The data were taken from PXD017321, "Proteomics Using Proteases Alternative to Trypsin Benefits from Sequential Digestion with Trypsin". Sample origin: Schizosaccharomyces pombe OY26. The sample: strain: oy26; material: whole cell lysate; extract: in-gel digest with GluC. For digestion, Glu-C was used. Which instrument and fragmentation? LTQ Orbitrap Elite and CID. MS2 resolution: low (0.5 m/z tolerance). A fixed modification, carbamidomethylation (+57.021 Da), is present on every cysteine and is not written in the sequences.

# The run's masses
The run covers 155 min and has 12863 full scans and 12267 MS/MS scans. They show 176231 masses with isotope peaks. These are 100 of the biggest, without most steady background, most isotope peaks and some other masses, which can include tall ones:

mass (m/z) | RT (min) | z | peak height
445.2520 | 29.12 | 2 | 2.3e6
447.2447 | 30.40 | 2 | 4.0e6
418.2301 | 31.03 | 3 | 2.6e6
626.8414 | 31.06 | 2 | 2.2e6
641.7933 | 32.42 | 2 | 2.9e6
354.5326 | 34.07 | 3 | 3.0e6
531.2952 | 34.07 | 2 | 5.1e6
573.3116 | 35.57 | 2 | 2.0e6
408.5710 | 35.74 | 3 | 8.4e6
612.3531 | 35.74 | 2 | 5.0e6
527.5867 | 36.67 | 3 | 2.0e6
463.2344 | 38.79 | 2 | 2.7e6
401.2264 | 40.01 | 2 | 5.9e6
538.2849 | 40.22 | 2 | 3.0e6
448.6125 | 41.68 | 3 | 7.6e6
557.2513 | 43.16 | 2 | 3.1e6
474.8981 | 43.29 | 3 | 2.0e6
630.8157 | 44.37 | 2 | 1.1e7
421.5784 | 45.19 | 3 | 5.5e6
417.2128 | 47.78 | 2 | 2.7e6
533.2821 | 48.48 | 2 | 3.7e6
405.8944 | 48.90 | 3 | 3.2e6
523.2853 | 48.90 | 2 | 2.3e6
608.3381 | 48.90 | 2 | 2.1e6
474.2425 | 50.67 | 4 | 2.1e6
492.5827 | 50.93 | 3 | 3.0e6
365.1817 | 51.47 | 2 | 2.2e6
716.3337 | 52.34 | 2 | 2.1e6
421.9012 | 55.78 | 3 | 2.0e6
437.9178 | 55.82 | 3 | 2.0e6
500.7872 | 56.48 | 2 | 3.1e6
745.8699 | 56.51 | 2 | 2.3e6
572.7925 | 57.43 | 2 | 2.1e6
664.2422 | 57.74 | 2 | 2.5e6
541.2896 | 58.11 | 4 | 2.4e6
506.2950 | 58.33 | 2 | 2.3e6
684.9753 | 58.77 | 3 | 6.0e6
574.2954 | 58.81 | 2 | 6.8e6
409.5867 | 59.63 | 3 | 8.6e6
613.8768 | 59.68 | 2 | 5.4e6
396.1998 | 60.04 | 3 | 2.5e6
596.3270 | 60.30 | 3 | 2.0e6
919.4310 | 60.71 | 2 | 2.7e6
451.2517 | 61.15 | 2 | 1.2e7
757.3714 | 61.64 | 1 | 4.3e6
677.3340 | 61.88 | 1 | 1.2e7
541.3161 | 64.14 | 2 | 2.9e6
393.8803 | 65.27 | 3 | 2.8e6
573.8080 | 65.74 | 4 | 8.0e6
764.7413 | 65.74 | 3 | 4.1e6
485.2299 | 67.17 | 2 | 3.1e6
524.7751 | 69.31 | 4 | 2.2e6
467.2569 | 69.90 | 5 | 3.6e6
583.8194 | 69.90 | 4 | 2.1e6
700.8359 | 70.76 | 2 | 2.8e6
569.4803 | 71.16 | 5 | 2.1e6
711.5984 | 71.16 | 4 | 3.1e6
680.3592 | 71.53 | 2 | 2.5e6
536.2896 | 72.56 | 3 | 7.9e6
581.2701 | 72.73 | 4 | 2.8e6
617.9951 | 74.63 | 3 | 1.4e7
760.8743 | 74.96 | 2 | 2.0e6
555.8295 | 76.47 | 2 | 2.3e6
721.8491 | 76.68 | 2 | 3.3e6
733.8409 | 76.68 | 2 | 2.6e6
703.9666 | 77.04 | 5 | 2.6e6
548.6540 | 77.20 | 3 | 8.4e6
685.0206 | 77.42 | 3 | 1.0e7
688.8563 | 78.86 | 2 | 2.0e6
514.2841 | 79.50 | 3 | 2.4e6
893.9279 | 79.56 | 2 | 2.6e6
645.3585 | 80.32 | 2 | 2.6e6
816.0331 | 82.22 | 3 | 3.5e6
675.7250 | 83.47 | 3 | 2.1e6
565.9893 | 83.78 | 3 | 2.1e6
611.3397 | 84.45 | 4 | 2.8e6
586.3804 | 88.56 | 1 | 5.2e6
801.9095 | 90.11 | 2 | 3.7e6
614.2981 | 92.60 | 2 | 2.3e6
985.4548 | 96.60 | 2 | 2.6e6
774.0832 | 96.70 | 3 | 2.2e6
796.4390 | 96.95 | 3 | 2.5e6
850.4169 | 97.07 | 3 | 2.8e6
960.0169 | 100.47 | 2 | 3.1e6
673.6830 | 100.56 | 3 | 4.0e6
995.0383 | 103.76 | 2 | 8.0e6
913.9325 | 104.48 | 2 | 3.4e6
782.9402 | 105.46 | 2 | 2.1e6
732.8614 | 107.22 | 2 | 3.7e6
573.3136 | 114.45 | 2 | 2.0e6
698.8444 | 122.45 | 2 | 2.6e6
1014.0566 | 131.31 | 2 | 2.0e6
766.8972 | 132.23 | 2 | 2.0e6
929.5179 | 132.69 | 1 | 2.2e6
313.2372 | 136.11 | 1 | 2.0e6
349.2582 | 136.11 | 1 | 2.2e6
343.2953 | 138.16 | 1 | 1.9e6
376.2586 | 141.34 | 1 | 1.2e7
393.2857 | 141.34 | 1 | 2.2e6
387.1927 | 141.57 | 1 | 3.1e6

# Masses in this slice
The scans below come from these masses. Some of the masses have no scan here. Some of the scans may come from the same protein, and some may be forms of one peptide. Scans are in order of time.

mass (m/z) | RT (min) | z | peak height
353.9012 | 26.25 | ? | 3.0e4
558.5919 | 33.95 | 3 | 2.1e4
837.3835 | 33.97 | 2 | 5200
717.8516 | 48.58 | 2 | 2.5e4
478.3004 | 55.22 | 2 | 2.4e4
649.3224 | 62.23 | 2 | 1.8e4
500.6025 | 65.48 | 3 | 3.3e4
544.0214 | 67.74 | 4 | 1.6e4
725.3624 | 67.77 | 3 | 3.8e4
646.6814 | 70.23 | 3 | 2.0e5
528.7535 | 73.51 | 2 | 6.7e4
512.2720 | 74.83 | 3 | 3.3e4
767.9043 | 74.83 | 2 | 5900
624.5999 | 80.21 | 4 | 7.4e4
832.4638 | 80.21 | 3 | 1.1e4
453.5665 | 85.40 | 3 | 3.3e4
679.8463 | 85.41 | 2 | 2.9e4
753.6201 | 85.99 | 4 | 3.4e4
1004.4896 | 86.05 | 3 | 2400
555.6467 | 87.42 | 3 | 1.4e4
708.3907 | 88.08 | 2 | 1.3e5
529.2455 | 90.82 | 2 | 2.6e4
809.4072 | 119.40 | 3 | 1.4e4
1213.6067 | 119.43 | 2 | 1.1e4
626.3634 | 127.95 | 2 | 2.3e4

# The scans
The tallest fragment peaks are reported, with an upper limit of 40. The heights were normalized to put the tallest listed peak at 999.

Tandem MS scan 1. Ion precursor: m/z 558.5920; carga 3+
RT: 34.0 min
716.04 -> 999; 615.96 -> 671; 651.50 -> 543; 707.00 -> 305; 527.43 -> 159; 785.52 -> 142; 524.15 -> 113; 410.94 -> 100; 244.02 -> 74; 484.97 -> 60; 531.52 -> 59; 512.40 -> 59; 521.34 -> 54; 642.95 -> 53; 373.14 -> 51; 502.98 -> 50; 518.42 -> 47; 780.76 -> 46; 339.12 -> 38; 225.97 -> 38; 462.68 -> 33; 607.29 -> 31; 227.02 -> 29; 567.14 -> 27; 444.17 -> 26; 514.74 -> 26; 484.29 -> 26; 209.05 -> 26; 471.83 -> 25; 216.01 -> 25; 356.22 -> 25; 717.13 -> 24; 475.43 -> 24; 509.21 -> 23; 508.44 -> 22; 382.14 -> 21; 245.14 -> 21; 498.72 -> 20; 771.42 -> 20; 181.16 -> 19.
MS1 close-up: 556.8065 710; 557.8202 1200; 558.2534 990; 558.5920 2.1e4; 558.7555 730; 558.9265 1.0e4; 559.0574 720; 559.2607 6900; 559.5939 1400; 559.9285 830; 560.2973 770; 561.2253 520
Peptide call: NEEAPETAANKDKQE
Certainty: high, 99%
Alternatives: none close
Explained peaks: y9 2+ (502.98), y11 2+ (615.96), y11 3+ (410.94), y12 2+ (651.50), y13 2+ (716.04), b2 (244.02), b3 (373.14), b4 (444.17), b7 (771.42), y13-H2O 2+ (707.00), b5-NH3 (524.15), a2 (216.01)

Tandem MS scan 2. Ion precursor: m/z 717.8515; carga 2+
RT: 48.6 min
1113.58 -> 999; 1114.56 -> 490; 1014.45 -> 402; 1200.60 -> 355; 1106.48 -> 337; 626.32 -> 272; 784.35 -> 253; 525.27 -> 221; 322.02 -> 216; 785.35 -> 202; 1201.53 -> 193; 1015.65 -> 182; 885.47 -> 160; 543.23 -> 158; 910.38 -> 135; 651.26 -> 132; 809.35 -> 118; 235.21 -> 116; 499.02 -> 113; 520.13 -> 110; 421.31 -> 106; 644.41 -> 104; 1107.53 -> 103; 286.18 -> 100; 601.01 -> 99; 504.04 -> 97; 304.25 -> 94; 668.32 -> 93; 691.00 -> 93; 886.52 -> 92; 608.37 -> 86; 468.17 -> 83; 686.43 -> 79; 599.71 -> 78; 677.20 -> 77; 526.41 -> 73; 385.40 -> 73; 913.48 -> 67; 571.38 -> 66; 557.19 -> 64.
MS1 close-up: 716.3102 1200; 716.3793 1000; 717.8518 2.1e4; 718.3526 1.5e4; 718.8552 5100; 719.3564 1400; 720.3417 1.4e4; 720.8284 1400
Peptide call: AEKPVTSATEVSSE
Certainty: high, 99%
Alternatives: none close
Explained peaks: y2 (235.21), y3 (322.02), y4 (421.31), y6 (651.26), y8 (809.35), y9 (910.38), y11 (1106.48), b5 (525.27), b6 (626.32), b8 (784.35), b9 (885.47), b10 (1014.45), b11 (1113.58), b11 2+ (557.19), b12 (1200.60), b12 2+ (601.01), b13 2+ (644.41), b6-H2O (608.37), b5 isotope (526.41), b9 isotope (886.52), y11 isotope (1107.53), b11 isotope (1114.56), b12 isotope (1201.53)

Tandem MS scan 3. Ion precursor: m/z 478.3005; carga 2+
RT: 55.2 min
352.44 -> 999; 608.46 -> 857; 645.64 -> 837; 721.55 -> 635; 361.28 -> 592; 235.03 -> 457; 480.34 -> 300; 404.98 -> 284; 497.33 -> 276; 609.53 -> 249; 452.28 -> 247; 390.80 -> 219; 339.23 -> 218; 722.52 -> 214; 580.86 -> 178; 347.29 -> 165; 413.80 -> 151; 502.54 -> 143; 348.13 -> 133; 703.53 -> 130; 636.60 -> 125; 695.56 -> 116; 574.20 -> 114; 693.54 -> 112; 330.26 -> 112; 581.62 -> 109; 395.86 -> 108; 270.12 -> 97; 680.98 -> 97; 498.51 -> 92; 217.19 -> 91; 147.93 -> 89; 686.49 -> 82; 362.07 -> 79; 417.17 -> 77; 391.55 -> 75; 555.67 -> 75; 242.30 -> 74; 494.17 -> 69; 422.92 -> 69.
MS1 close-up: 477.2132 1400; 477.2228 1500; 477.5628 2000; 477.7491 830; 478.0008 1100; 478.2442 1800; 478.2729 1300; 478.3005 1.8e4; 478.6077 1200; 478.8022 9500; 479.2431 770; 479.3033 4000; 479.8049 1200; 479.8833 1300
Peptide call: RLPLKISE
Certainty: high, 99%
Alternatives: none close
Explained peaks: y1 (147.93), y2 (235.03), y6 (686.49), b2 (270.12), b4 (480.34), b5 (608.46), b6 (721.55), b6 2+ (361.28), b7 2+ (404.98), b6-H2O (703.53), a2 (242.30), a3 (339.23), a6 (693.54), b5 isotope (609.53), b6 isotope (722.52)

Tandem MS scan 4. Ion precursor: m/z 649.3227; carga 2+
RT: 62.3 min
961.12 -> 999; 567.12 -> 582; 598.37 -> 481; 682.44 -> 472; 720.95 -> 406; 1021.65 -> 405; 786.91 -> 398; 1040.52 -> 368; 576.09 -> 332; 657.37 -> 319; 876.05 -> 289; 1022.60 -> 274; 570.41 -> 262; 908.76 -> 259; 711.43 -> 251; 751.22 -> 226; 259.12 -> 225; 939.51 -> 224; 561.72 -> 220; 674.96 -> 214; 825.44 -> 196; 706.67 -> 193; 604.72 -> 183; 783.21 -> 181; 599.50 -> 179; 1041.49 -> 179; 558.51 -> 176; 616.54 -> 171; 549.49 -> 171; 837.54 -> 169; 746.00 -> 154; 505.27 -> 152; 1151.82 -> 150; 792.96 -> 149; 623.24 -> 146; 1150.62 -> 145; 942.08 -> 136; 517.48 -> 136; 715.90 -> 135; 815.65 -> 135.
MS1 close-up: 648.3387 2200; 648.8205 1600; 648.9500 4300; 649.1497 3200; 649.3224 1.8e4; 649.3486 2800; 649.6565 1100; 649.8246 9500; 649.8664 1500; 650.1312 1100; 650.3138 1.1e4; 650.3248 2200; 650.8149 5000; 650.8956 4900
Peptide call: GTVTNNIHIAEE
Certainty: high, 99%
Alternatives: none close
Explained peaks: y5 (598.37), y6 (711.43), y7 (825.44), y8 (939.51), y9 (1040.52), b8 (837.54), b10 (1021.65), b11 (1150.62), b11 2+ (576.09), y2-H2O (259.12), b7-H2O (682.44), y10 2+ or b6-NH3 (570.41), y5 isotope (599.50), b10 isotope (1022.60), y9 isotope (1041.49)

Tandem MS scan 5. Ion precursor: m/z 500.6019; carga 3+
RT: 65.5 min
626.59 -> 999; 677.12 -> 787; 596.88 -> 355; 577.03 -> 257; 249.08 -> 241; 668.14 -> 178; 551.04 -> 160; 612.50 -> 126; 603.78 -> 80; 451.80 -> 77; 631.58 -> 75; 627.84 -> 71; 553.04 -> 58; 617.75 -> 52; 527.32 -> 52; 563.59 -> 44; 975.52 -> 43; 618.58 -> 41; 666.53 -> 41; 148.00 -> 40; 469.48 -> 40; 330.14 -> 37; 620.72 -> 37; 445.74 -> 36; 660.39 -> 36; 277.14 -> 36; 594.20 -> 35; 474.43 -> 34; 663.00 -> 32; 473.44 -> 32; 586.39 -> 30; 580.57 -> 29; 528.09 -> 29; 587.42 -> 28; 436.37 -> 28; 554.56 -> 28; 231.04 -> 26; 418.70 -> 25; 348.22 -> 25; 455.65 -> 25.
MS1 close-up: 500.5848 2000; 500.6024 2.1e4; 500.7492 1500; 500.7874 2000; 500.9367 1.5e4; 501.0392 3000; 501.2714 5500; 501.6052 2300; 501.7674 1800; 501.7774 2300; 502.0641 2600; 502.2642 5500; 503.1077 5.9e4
Peptide call: YLKNFKCVVVTE
Certainty: high, 98%
Alternatives: none close
Explained peaks: y1 (148.00), y2 (249.08), y3 (348.22), y10 2+ (612.50), b2 (277.14), b5 (666.53), b8 2+ (527.32), b9 2+ (577.03), b10 2+ (626.59), b11 2+ (677.12), y2-H2O (231.04), y3-H2O (330.14), b11-H2O 2+ (668.14), y10-NH3 2+ or y10-H2O 2+ (603.78)

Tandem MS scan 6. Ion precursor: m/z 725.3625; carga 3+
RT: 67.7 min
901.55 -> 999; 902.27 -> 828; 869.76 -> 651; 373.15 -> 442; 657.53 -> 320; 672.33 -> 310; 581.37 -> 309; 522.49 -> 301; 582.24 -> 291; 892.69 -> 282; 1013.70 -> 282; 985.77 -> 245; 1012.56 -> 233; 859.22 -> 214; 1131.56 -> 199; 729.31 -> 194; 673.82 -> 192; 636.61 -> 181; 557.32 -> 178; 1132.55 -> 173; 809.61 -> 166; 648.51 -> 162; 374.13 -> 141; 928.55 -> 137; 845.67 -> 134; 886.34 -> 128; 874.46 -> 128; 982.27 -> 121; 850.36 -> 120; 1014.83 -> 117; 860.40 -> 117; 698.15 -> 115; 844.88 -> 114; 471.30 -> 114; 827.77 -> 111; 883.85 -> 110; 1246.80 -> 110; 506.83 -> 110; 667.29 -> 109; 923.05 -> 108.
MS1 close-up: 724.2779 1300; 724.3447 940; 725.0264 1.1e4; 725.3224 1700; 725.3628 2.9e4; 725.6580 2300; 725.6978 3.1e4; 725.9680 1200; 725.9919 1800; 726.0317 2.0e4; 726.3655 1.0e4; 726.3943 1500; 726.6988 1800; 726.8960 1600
Peptide call: MRKAMDAIEDPSVPLDQKE picked at isotope +1
Certainty: low, 60%
Alternatives: SVANPIM[Oxidation]AKIYQAGGAPGGMPGA, very low, 20%
More than one peptide fits the precursor and some of the fragments.
Explained peaks for the first candidate: y6 (729.31), y9 (1012.56), y9 2+ (506.83), b10 2+ (581.37), b15 2+ (827.77), b18 2+ (1013.70)

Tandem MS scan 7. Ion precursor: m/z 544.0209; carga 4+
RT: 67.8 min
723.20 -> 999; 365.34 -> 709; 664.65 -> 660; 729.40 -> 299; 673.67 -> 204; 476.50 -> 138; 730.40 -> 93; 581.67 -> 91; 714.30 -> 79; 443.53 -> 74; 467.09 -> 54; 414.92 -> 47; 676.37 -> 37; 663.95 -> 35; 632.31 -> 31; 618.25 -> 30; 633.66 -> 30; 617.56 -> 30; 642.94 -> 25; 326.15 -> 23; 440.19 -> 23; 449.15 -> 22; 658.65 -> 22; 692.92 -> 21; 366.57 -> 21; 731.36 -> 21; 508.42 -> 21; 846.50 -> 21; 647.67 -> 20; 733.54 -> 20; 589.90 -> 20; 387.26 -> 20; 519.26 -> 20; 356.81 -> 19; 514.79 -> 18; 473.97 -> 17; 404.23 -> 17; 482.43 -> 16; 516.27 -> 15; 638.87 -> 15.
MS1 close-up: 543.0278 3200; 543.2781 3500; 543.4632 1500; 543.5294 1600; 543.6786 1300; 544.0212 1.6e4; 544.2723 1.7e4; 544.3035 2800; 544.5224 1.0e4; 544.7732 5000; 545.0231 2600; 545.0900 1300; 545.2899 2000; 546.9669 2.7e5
Peptide call: MRKAMDAIEDPSVPLDQKE
Certainty: high, 99%
Alternatives: none close
Explained peaks: y5 (632.31), y6 (729.40), y6 2+ (365.34), b5 (618.25), b10 2+ (581.67), b12 2+ (673.67), b13 2+ (723.20), b13-H2O 3+ (476.50), b12-H2O 2+ or b12-NH3 2+ (664.65), y6 isotope (730.40)

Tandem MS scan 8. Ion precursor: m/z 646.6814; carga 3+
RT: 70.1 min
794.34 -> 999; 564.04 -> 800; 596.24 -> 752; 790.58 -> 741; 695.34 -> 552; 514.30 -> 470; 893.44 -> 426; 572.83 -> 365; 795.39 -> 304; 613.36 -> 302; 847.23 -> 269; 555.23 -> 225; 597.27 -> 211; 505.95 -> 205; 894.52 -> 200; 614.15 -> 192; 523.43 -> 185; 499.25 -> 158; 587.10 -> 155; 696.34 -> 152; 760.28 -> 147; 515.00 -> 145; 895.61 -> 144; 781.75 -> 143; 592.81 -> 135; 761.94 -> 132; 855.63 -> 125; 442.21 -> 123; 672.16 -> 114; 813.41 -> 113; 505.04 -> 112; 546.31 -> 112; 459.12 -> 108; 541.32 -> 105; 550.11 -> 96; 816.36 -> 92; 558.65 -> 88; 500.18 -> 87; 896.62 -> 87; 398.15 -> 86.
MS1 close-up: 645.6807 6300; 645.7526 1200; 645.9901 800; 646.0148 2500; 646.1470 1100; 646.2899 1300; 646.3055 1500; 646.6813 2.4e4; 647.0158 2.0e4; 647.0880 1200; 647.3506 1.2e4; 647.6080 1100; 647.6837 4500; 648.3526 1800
Peptide call: SGTLGTKGNTQVVVPHLTE
Certainty: high, 99%
Alternatives: none close
Explained peaks: y4 (499.25), y5 (596.24), y6 (695.34), y7 (794.34), y8 (893.44), y14 2+ (761.94), y15 2+ (790.58), y16 2+ (847.23), b9 (816.36), b10 2+ (459.12), b11 2+ (523.43), b12 2+ (572.83), b14 2+ (672.16), b11-H2O 2+ (514.30), b13-H2O 2+ (613.36), b17 3+ or b12-H2O 2+ (564.04), y5 isotope (597.27), y6 isotope (696.34), y7 isotope (795.39), y8 isotope (894.52)

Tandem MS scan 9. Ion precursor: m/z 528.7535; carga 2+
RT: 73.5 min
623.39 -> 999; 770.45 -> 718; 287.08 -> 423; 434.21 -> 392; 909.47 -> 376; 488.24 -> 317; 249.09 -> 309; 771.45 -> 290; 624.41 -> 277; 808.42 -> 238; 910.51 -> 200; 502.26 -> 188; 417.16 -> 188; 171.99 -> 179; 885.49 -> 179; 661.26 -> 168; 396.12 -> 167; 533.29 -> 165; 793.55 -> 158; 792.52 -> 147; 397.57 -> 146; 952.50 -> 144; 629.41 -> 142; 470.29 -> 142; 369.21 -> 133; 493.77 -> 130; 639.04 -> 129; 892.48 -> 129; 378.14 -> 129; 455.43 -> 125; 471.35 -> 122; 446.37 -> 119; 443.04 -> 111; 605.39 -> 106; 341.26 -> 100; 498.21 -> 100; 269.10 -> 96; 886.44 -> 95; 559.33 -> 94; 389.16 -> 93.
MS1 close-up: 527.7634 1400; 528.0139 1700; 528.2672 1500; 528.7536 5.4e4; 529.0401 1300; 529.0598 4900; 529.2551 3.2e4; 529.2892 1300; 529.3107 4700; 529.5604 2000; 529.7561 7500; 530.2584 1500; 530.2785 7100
Peptide call: NGDFVKFTE
Certainty: high, 99%
Alternatives: none close
Explained peaks: y2 (249.09), y3 (396.12), y5 (623.39), y6 (770.45), y7 (885.49), b2 (171.99), b3 (287.08), b4 (434.21), b5 (533.29), b6 (661.26), b7 (808.42), b8 (909.47), b8 2+ (455.43), y3-H2O (378.14), y5-H2O (605.39), b3-H2O (269.10), b4-NH3 (417.16), b8-NH3 (892.48), y5 isotope (624.41), y6 isotope (771.45), y7 isotope (886.44), b8 isotope (910.51)

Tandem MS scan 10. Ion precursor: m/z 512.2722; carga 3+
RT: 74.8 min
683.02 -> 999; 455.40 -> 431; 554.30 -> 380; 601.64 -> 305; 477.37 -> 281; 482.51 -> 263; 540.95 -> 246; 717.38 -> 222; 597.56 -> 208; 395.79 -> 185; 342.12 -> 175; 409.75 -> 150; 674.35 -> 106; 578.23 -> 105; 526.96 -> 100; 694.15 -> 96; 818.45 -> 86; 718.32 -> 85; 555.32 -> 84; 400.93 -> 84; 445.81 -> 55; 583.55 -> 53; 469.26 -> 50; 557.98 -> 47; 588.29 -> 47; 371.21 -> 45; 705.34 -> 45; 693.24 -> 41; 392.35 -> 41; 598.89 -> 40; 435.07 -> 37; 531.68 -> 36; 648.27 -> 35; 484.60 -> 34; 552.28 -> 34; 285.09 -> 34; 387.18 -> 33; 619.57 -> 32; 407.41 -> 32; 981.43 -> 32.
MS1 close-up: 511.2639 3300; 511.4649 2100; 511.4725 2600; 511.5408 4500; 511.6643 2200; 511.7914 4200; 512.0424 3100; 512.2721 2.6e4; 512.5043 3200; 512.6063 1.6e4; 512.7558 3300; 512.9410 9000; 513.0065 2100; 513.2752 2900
Peptide call: GLYSRQLYVLGHE
Certainty: high, 99%
Alternatives: none close
Explained peaks: y2 (285.09), y3 (342.12), y4 (455.40), y5 (554.30), y6 (717.38), y9 2+ (557.98), y10 2+ (601.64), y11 2+ (683.02), b6 (705.34), b7 (818.45), b7 2+ (409.75), b8 (981.43), b9 2+ (540.95), b10 2+ (597.56), b7-H2O 2+ (400.93), b8-H2O 2+ (482.51), y5 isotope (555.32), y6 isotope (718.32)

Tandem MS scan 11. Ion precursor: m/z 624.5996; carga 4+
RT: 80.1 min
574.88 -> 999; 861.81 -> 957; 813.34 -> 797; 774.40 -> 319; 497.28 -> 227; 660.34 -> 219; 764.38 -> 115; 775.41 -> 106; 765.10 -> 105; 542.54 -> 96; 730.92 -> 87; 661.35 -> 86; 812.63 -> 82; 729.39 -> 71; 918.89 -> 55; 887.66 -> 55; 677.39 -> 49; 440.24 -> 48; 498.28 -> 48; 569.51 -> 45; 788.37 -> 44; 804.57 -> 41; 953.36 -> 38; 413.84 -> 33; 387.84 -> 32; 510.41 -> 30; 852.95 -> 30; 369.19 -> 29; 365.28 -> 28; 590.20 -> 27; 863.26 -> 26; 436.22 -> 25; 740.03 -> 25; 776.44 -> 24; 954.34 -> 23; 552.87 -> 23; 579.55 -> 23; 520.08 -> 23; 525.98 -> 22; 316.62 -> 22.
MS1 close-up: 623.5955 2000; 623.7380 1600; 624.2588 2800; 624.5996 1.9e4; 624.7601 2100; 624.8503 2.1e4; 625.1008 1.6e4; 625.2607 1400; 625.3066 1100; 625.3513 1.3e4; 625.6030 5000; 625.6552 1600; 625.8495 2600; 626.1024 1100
Peptide call: RVLAGYNPPPFAPKSGIKIQVNE
Certainty: fairly high, 90%
Alternatives: none close
Explained peaks: y14 2+ (764.38), y15 2+ (813.34), y15 3+ (542.54), y16 2+ (861.81), y16 3+ (574.88), b3 (369.19), b4 (440.24), b5 (497.28), b6 (660.34), b7 (774.40), b7 2+ (387.84), b8 2+ (436.22), b5 isotope (498.28), b6 isotope (661.35), b7 isotope (775.41)

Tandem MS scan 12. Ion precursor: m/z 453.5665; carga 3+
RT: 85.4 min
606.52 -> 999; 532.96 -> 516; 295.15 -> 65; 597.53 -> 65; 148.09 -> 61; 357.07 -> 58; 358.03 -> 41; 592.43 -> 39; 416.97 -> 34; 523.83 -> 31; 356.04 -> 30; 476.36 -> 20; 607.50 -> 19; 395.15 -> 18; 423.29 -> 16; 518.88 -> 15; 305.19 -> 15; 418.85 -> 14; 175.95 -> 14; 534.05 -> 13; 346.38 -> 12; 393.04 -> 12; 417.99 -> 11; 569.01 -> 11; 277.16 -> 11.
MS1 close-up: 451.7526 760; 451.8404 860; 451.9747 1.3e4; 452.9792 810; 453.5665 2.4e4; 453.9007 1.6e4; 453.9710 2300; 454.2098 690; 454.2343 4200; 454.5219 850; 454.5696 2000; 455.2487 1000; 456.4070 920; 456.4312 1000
Peptide call: HTIAWARDLFE
Certainty: high, 99%
Alternatives: none close
Explained peaks: y1 (148.09), y2 (295.15), b8 2+ (476.36), b9 2+ (532.96), b10 2+ (606.52), b9-H2O 2+ (523.83), b10-H2O 2+ (597.53)

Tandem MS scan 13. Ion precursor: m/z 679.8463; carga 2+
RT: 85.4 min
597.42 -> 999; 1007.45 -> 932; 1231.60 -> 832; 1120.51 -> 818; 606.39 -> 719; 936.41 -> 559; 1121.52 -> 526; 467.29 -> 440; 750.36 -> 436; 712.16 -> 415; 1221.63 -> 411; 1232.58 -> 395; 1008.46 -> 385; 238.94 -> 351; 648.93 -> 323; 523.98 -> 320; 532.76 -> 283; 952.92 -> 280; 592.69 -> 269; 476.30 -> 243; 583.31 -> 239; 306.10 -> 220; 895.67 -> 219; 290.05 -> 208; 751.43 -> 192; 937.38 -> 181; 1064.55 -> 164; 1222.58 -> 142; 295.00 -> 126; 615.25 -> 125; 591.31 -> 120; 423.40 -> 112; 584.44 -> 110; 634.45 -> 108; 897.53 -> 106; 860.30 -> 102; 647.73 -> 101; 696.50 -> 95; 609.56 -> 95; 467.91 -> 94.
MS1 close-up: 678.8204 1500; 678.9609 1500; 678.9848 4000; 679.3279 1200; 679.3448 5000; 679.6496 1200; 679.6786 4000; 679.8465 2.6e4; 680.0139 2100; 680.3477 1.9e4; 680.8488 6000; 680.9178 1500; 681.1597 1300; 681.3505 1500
Same neutral mass as scan 12, in a different charge state and at about the same time. Shared peaks include that scan's b8 2+, b9 2+, b10 2+ and y2.
Peptide call: HTIAWARDLFE
Certainty: high, 99%
Alternatives: none close
Explained peaks: y2 (295.00), y6 (750.36), y7 (936.41), y8 (1007.45), y9 (1120.51), y10 (1221.63), b2 (238.94), b8 2+ (476.30), b9 (1064.55), b9 2+ (532.76), b10 2+ (606.39), b5-H2O (591.31), y6 isotope (751.43), y7 isotope (937.38), y8 isotope (1008.46), y9 isotope (1121.52), y10 isotope (1222.58)

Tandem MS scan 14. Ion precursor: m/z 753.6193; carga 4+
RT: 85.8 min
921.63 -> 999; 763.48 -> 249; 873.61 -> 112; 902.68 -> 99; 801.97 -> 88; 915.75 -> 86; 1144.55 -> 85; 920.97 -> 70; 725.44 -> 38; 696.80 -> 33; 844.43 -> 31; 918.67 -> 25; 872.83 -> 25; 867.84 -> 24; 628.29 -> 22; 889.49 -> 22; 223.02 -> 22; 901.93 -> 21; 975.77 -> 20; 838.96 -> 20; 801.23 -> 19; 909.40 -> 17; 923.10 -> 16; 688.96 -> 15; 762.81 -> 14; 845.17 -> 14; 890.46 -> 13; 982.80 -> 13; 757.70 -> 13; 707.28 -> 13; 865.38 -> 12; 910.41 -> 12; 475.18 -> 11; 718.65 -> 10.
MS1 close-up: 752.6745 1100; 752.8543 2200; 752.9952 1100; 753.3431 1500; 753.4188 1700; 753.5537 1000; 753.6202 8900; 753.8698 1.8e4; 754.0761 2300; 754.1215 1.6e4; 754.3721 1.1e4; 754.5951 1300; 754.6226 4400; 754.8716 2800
Peptide call: SYGSSQDPPEKSFPICTLKNFPNRIE
Certainty: high, 99%
Alternatives: none close
Explained peaks: y5 (628.29), y7 (889.49), y15 2+ (918.67), y19 2+ (1144.55), y19 3+ (763.48), y21 3+ (844.43), y22 3+ (873.61), y25 3+ (975.77), b7 (725.44), a2 (223.02), y7 isotope (890.46)

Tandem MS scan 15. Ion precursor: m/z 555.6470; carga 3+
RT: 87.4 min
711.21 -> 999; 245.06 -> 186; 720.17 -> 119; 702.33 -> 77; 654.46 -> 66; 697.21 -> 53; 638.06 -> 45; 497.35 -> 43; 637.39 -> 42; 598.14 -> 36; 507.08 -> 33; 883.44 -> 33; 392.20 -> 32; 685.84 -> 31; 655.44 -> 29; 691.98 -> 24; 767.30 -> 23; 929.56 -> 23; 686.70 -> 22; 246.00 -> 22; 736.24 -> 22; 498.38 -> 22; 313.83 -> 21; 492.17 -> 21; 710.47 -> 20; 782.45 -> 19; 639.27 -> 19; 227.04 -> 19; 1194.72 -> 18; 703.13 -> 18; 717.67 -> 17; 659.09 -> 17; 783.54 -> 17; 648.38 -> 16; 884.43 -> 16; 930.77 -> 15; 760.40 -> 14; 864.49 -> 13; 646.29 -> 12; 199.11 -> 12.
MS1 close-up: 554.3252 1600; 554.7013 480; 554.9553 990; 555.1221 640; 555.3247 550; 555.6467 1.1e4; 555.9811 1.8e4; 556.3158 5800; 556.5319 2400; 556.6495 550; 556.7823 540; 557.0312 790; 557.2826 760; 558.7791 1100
Peptide call: LLKSLVQFKSEFPE
Certainty: high, 99%
Alternatives: none close
Explained peaks: y2 (245.06), y3 (392.20), y6 (736.24), y7 (883.44), y12 2+ (720.17), b6 (654.46), b8 (929.56), b12 2+ (711.21), y8-H2O 2+ (497.35), b6 isotope (655.44), y7 isotope (884.43)

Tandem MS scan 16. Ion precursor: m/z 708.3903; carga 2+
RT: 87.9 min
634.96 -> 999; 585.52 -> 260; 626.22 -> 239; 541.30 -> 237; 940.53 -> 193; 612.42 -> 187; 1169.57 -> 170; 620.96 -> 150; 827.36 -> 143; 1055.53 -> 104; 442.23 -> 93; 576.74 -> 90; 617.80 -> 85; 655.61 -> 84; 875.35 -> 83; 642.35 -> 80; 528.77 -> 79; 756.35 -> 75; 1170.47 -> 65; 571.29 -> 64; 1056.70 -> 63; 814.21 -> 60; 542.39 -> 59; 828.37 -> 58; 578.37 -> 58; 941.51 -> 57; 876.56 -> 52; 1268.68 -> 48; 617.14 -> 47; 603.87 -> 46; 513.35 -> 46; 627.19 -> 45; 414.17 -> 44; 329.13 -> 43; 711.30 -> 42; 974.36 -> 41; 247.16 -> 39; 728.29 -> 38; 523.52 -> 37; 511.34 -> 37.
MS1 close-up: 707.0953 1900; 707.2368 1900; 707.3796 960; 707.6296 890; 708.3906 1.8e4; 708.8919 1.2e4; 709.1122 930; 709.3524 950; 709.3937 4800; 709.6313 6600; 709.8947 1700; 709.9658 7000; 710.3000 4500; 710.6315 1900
Peptide call: KLSLVTNALDNVE
Certainty: high, 99%
Alternatives: none close
Explained peaks: y2 (247.16), y8 (875.35), y9 (974.36), b3 (329.13), b4 (442.23), b5 (541.30), b6 (642.35), b8 (827.36), b9 (940.53), b10 (1055.53), b11 (1169.57), b11 2+ (585.52), b12 (1268.68), b12 2+ (634.96), y5-H2O (571.29), a5 (513.35), b5 isotope (542.39), b8 isotope (828.37), b9 isotope (941.51), b10 isotope (1056.70), b11 isotope (1170.47)

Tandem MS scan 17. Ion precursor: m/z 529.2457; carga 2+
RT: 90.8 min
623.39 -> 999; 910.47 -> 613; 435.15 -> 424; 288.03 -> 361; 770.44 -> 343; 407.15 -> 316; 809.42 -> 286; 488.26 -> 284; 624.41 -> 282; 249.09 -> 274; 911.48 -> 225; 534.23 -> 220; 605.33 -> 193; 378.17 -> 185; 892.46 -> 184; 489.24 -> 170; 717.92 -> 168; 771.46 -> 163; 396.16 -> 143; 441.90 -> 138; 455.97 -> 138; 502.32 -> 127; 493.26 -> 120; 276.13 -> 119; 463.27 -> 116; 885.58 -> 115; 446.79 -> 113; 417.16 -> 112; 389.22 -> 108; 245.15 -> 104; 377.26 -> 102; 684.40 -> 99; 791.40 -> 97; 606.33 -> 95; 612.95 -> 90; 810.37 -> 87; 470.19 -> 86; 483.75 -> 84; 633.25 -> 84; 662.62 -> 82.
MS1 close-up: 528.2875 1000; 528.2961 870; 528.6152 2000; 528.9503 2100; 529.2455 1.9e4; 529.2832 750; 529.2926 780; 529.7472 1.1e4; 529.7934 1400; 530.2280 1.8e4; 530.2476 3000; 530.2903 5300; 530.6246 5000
Compared with scan 9, the neutral mass is about 0.98 Da heavier. The peaks in common include scan 9's y2, y3, y5, y6 and y7.
Peptide call: N[Deamidated]GDFVKFTE
Certainty: high, 98%
Alternatives: none close
Explained peaks: y2 (249.09), y3 (396.16), y5 (623.39), y6 (770.44), y7 (885.58), b3 (288.03), b4 (435.15), b5 (534.23), b7 (809.42), b8 (910.47), y3-H2O (378.17), y5-H2O (605.33), b4-H2O (417.16), b7-H2O (791.40), b8-H2O (892.46), y5 isotope (624.41), y6 isotope (771.46), b7 isotope (810.37), b8 isotope (911.48)

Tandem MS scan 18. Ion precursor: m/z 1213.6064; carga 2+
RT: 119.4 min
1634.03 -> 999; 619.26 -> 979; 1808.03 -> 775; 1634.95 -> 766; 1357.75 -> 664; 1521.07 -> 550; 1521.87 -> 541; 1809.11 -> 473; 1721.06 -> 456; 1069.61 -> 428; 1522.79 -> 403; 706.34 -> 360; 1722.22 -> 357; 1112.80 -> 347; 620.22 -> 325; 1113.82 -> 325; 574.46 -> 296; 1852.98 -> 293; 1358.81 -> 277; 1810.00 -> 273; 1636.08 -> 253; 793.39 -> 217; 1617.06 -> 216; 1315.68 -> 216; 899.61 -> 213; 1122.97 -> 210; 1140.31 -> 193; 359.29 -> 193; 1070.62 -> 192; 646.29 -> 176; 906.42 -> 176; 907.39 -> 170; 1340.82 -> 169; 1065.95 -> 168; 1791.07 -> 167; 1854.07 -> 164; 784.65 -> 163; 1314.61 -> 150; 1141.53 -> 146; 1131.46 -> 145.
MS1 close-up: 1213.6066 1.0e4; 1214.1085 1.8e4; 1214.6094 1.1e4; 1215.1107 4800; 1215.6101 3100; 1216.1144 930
Peptide call: GLFKQPIDNVNMYLSSPNFLE
Certainty: high, 99%
Alternatives: none close
Explained peaks: y5 (619.26), y6 (706.34), y7 (793.39), y8 (906.42), y9 (1069.61), y11 (1314.61), y16 (1852.98), b5 (574.46), b7 (784.65), b8 (899.61), b10 (1112.80), b12 (1357.75), b13 (1521.07), b14 (1634.03), b15 (1721.06), b16 (1808.03), b20 2+ (1140.31), b12-NH3 (1340.82), b14-NH3 (1617.06), b16-NH3 (1791.07), y5 isotope (620.22), y9 isotope (1070.62), b12 isotope (1358.81), b14 isotope (1634.95), b15 isotope (1722.22), b16 isotope (1809.11), y16 isotope (1854.07)

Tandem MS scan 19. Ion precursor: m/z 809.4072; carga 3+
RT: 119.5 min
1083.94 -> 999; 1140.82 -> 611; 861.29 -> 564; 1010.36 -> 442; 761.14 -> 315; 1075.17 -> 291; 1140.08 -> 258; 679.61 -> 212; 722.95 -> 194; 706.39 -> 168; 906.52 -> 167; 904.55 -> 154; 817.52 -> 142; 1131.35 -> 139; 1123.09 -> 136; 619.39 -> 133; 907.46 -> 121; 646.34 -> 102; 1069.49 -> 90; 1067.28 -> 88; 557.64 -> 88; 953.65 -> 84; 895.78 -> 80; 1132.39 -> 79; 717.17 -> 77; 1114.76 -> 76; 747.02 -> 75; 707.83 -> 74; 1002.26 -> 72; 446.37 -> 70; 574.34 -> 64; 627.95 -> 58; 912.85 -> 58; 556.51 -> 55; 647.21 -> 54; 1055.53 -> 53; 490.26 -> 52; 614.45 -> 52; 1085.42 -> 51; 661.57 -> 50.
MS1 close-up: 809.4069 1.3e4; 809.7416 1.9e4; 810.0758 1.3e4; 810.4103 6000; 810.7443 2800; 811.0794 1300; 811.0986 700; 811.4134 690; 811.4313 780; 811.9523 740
The same neutral mass as scan 18, in a different charge state and at about the same time. The peaks in common include scan 18's b5, b20 2+, y5, y6, y8 and y9.
Peptide call: GLFKQPIDNVNMYLSSPNFLE
Certainty: high, 99%
Alternatives: none close
Explained peaks: y5 (619.39), y6 (706.39), y8 (906.52), y9 (1069.49), b4 (446.37), b5 (574.34), b12 2+ (679.61), b13 2+ (761.14), b14 2+ (817.52), b15 2+ (861.29), b16 2+ (904.55), b18 2+ (1010.36), b19 2+ (1083.94), b20 2+ (1140.08), b5-H2O (556.51), b16-H2O 2+ (895.78), b20-H2O 2+ (1131.35), y8 isotope (907.46)

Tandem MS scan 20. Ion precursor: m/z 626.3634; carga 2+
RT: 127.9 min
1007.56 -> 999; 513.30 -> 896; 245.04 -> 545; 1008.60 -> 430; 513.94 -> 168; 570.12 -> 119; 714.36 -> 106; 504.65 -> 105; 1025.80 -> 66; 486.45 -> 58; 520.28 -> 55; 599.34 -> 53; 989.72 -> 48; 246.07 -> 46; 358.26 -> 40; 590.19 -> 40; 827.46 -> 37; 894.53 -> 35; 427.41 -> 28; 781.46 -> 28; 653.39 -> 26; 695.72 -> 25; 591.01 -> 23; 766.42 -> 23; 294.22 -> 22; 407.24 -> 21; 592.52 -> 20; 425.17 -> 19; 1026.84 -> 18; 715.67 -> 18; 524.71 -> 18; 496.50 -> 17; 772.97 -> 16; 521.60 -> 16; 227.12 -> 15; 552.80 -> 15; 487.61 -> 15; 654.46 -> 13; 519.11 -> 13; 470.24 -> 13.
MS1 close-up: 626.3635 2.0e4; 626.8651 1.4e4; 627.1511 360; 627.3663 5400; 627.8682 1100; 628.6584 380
Peptide call: [Acetyl]-ALPTIDLKIPE
Certainty: high, 99%
Alternatives: none close
Explained peaks: y2 (245.04), y3 (358.26), y4 (486.45), y5 (599.34), y6 (714.36), y7 (827.46), y9 2+ (513.30), y10 2+ (570.12), b6 (653.39), b7 (766.42), b8 (894.53), b9 (1007.56), b4-H2O (407.24), b5-H2O (520.28), b9-H2O (989.72), b9 2+ or y9-H2O 2+ (504.65), y4 isotope (487.61), b6 isotope (654.46), b9 isotope (1008.60)

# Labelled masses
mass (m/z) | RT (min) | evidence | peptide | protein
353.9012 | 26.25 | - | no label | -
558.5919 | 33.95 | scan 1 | NEEAPETAANKDKQE | ptr3
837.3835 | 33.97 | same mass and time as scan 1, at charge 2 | NEEAPETAANKDKQE | ptr3
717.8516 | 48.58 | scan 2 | AEKPVTSATEVSSE | ath1
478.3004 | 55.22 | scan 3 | RLPLKISE | ptr3
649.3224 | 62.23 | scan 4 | GTVTNNIHIAEE | ath1
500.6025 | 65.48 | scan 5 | YLKNFKCVVVTE | ptr3
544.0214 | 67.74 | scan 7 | MRKAMDAIEDPSVPLDQKE | fes1
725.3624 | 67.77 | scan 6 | MRKAMDAIEDPSVPLDQKE picked at isotope +1 (uncertain) | fes1, if the peptide is right
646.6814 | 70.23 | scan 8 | SGTLGTKGNTQVVVPHLTE | ptr3
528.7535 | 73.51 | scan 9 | NGDFVKFTE | ptr3
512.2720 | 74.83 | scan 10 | GLYSRQLYVLGHE | ptr3
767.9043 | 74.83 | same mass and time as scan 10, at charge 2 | GLYSRQLYVLGHE | ptr3
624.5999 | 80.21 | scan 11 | RVLAGYNPPPFAPKSGIKIQVNE | ptr3
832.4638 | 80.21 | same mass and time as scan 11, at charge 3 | RVLAGYNPPPFAPKSGIKIQVNE | ptr3
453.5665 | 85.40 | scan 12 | HTIAWARDLFE | ptr3
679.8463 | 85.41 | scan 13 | HTIAWARDLFE | ptr3
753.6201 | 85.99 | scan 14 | SYGSSQDPPEKSFPICTLKNFPNRIE | ptr3
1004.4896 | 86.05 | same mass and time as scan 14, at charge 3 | SYGSSQDPPEKSFPICTLKNFPNRIE | ptr3
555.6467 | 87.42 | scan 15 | LLKSLVQFKSEFPE | fes1
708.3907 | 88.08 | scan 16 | KLSLVTNALDNVE | ptr3
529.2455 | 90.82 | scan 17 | N[Deamidated]GDFVKFTE | ptr3
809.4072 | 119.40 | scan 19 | GLFKQPIDNVNMYLSSPNFLE | ptr3
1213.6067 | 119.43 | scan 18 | GLFKQPIDNVNMYLSSPNFLE | ptr3
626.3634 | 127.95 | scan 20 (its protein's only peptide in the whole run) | [Acetyl]-ALPTIDLKIPE | mcm7 (rests on one peptide)

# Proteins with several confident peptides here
- Scans 1, 3, 5, 8, 9, 10, 11, 12, 13, 14, 16, 17, 18 and 19: 11 peptides of Ubiquitin-activating enzyme E1 1 (ptr3, O94609). These scans cover residues 18-30, 119-130, 206-214, 528-540, 559-635, 749-786 and 965-972 of its 1012 residues.
- Scans 2 and 4: 2 peptides of Ataxin-2 homolog (ath1, Q9USW1). These scans cover residues 194-205 and 369-382 of its 791 residues.
- Scans 7 and 15: 2 peptides of Hsp70 nucleotide exchange factor fes1 (fes1, O43030). These scans cover residues 44-62 and 259-272 of its 287 residues. Scan 6 may belong here too.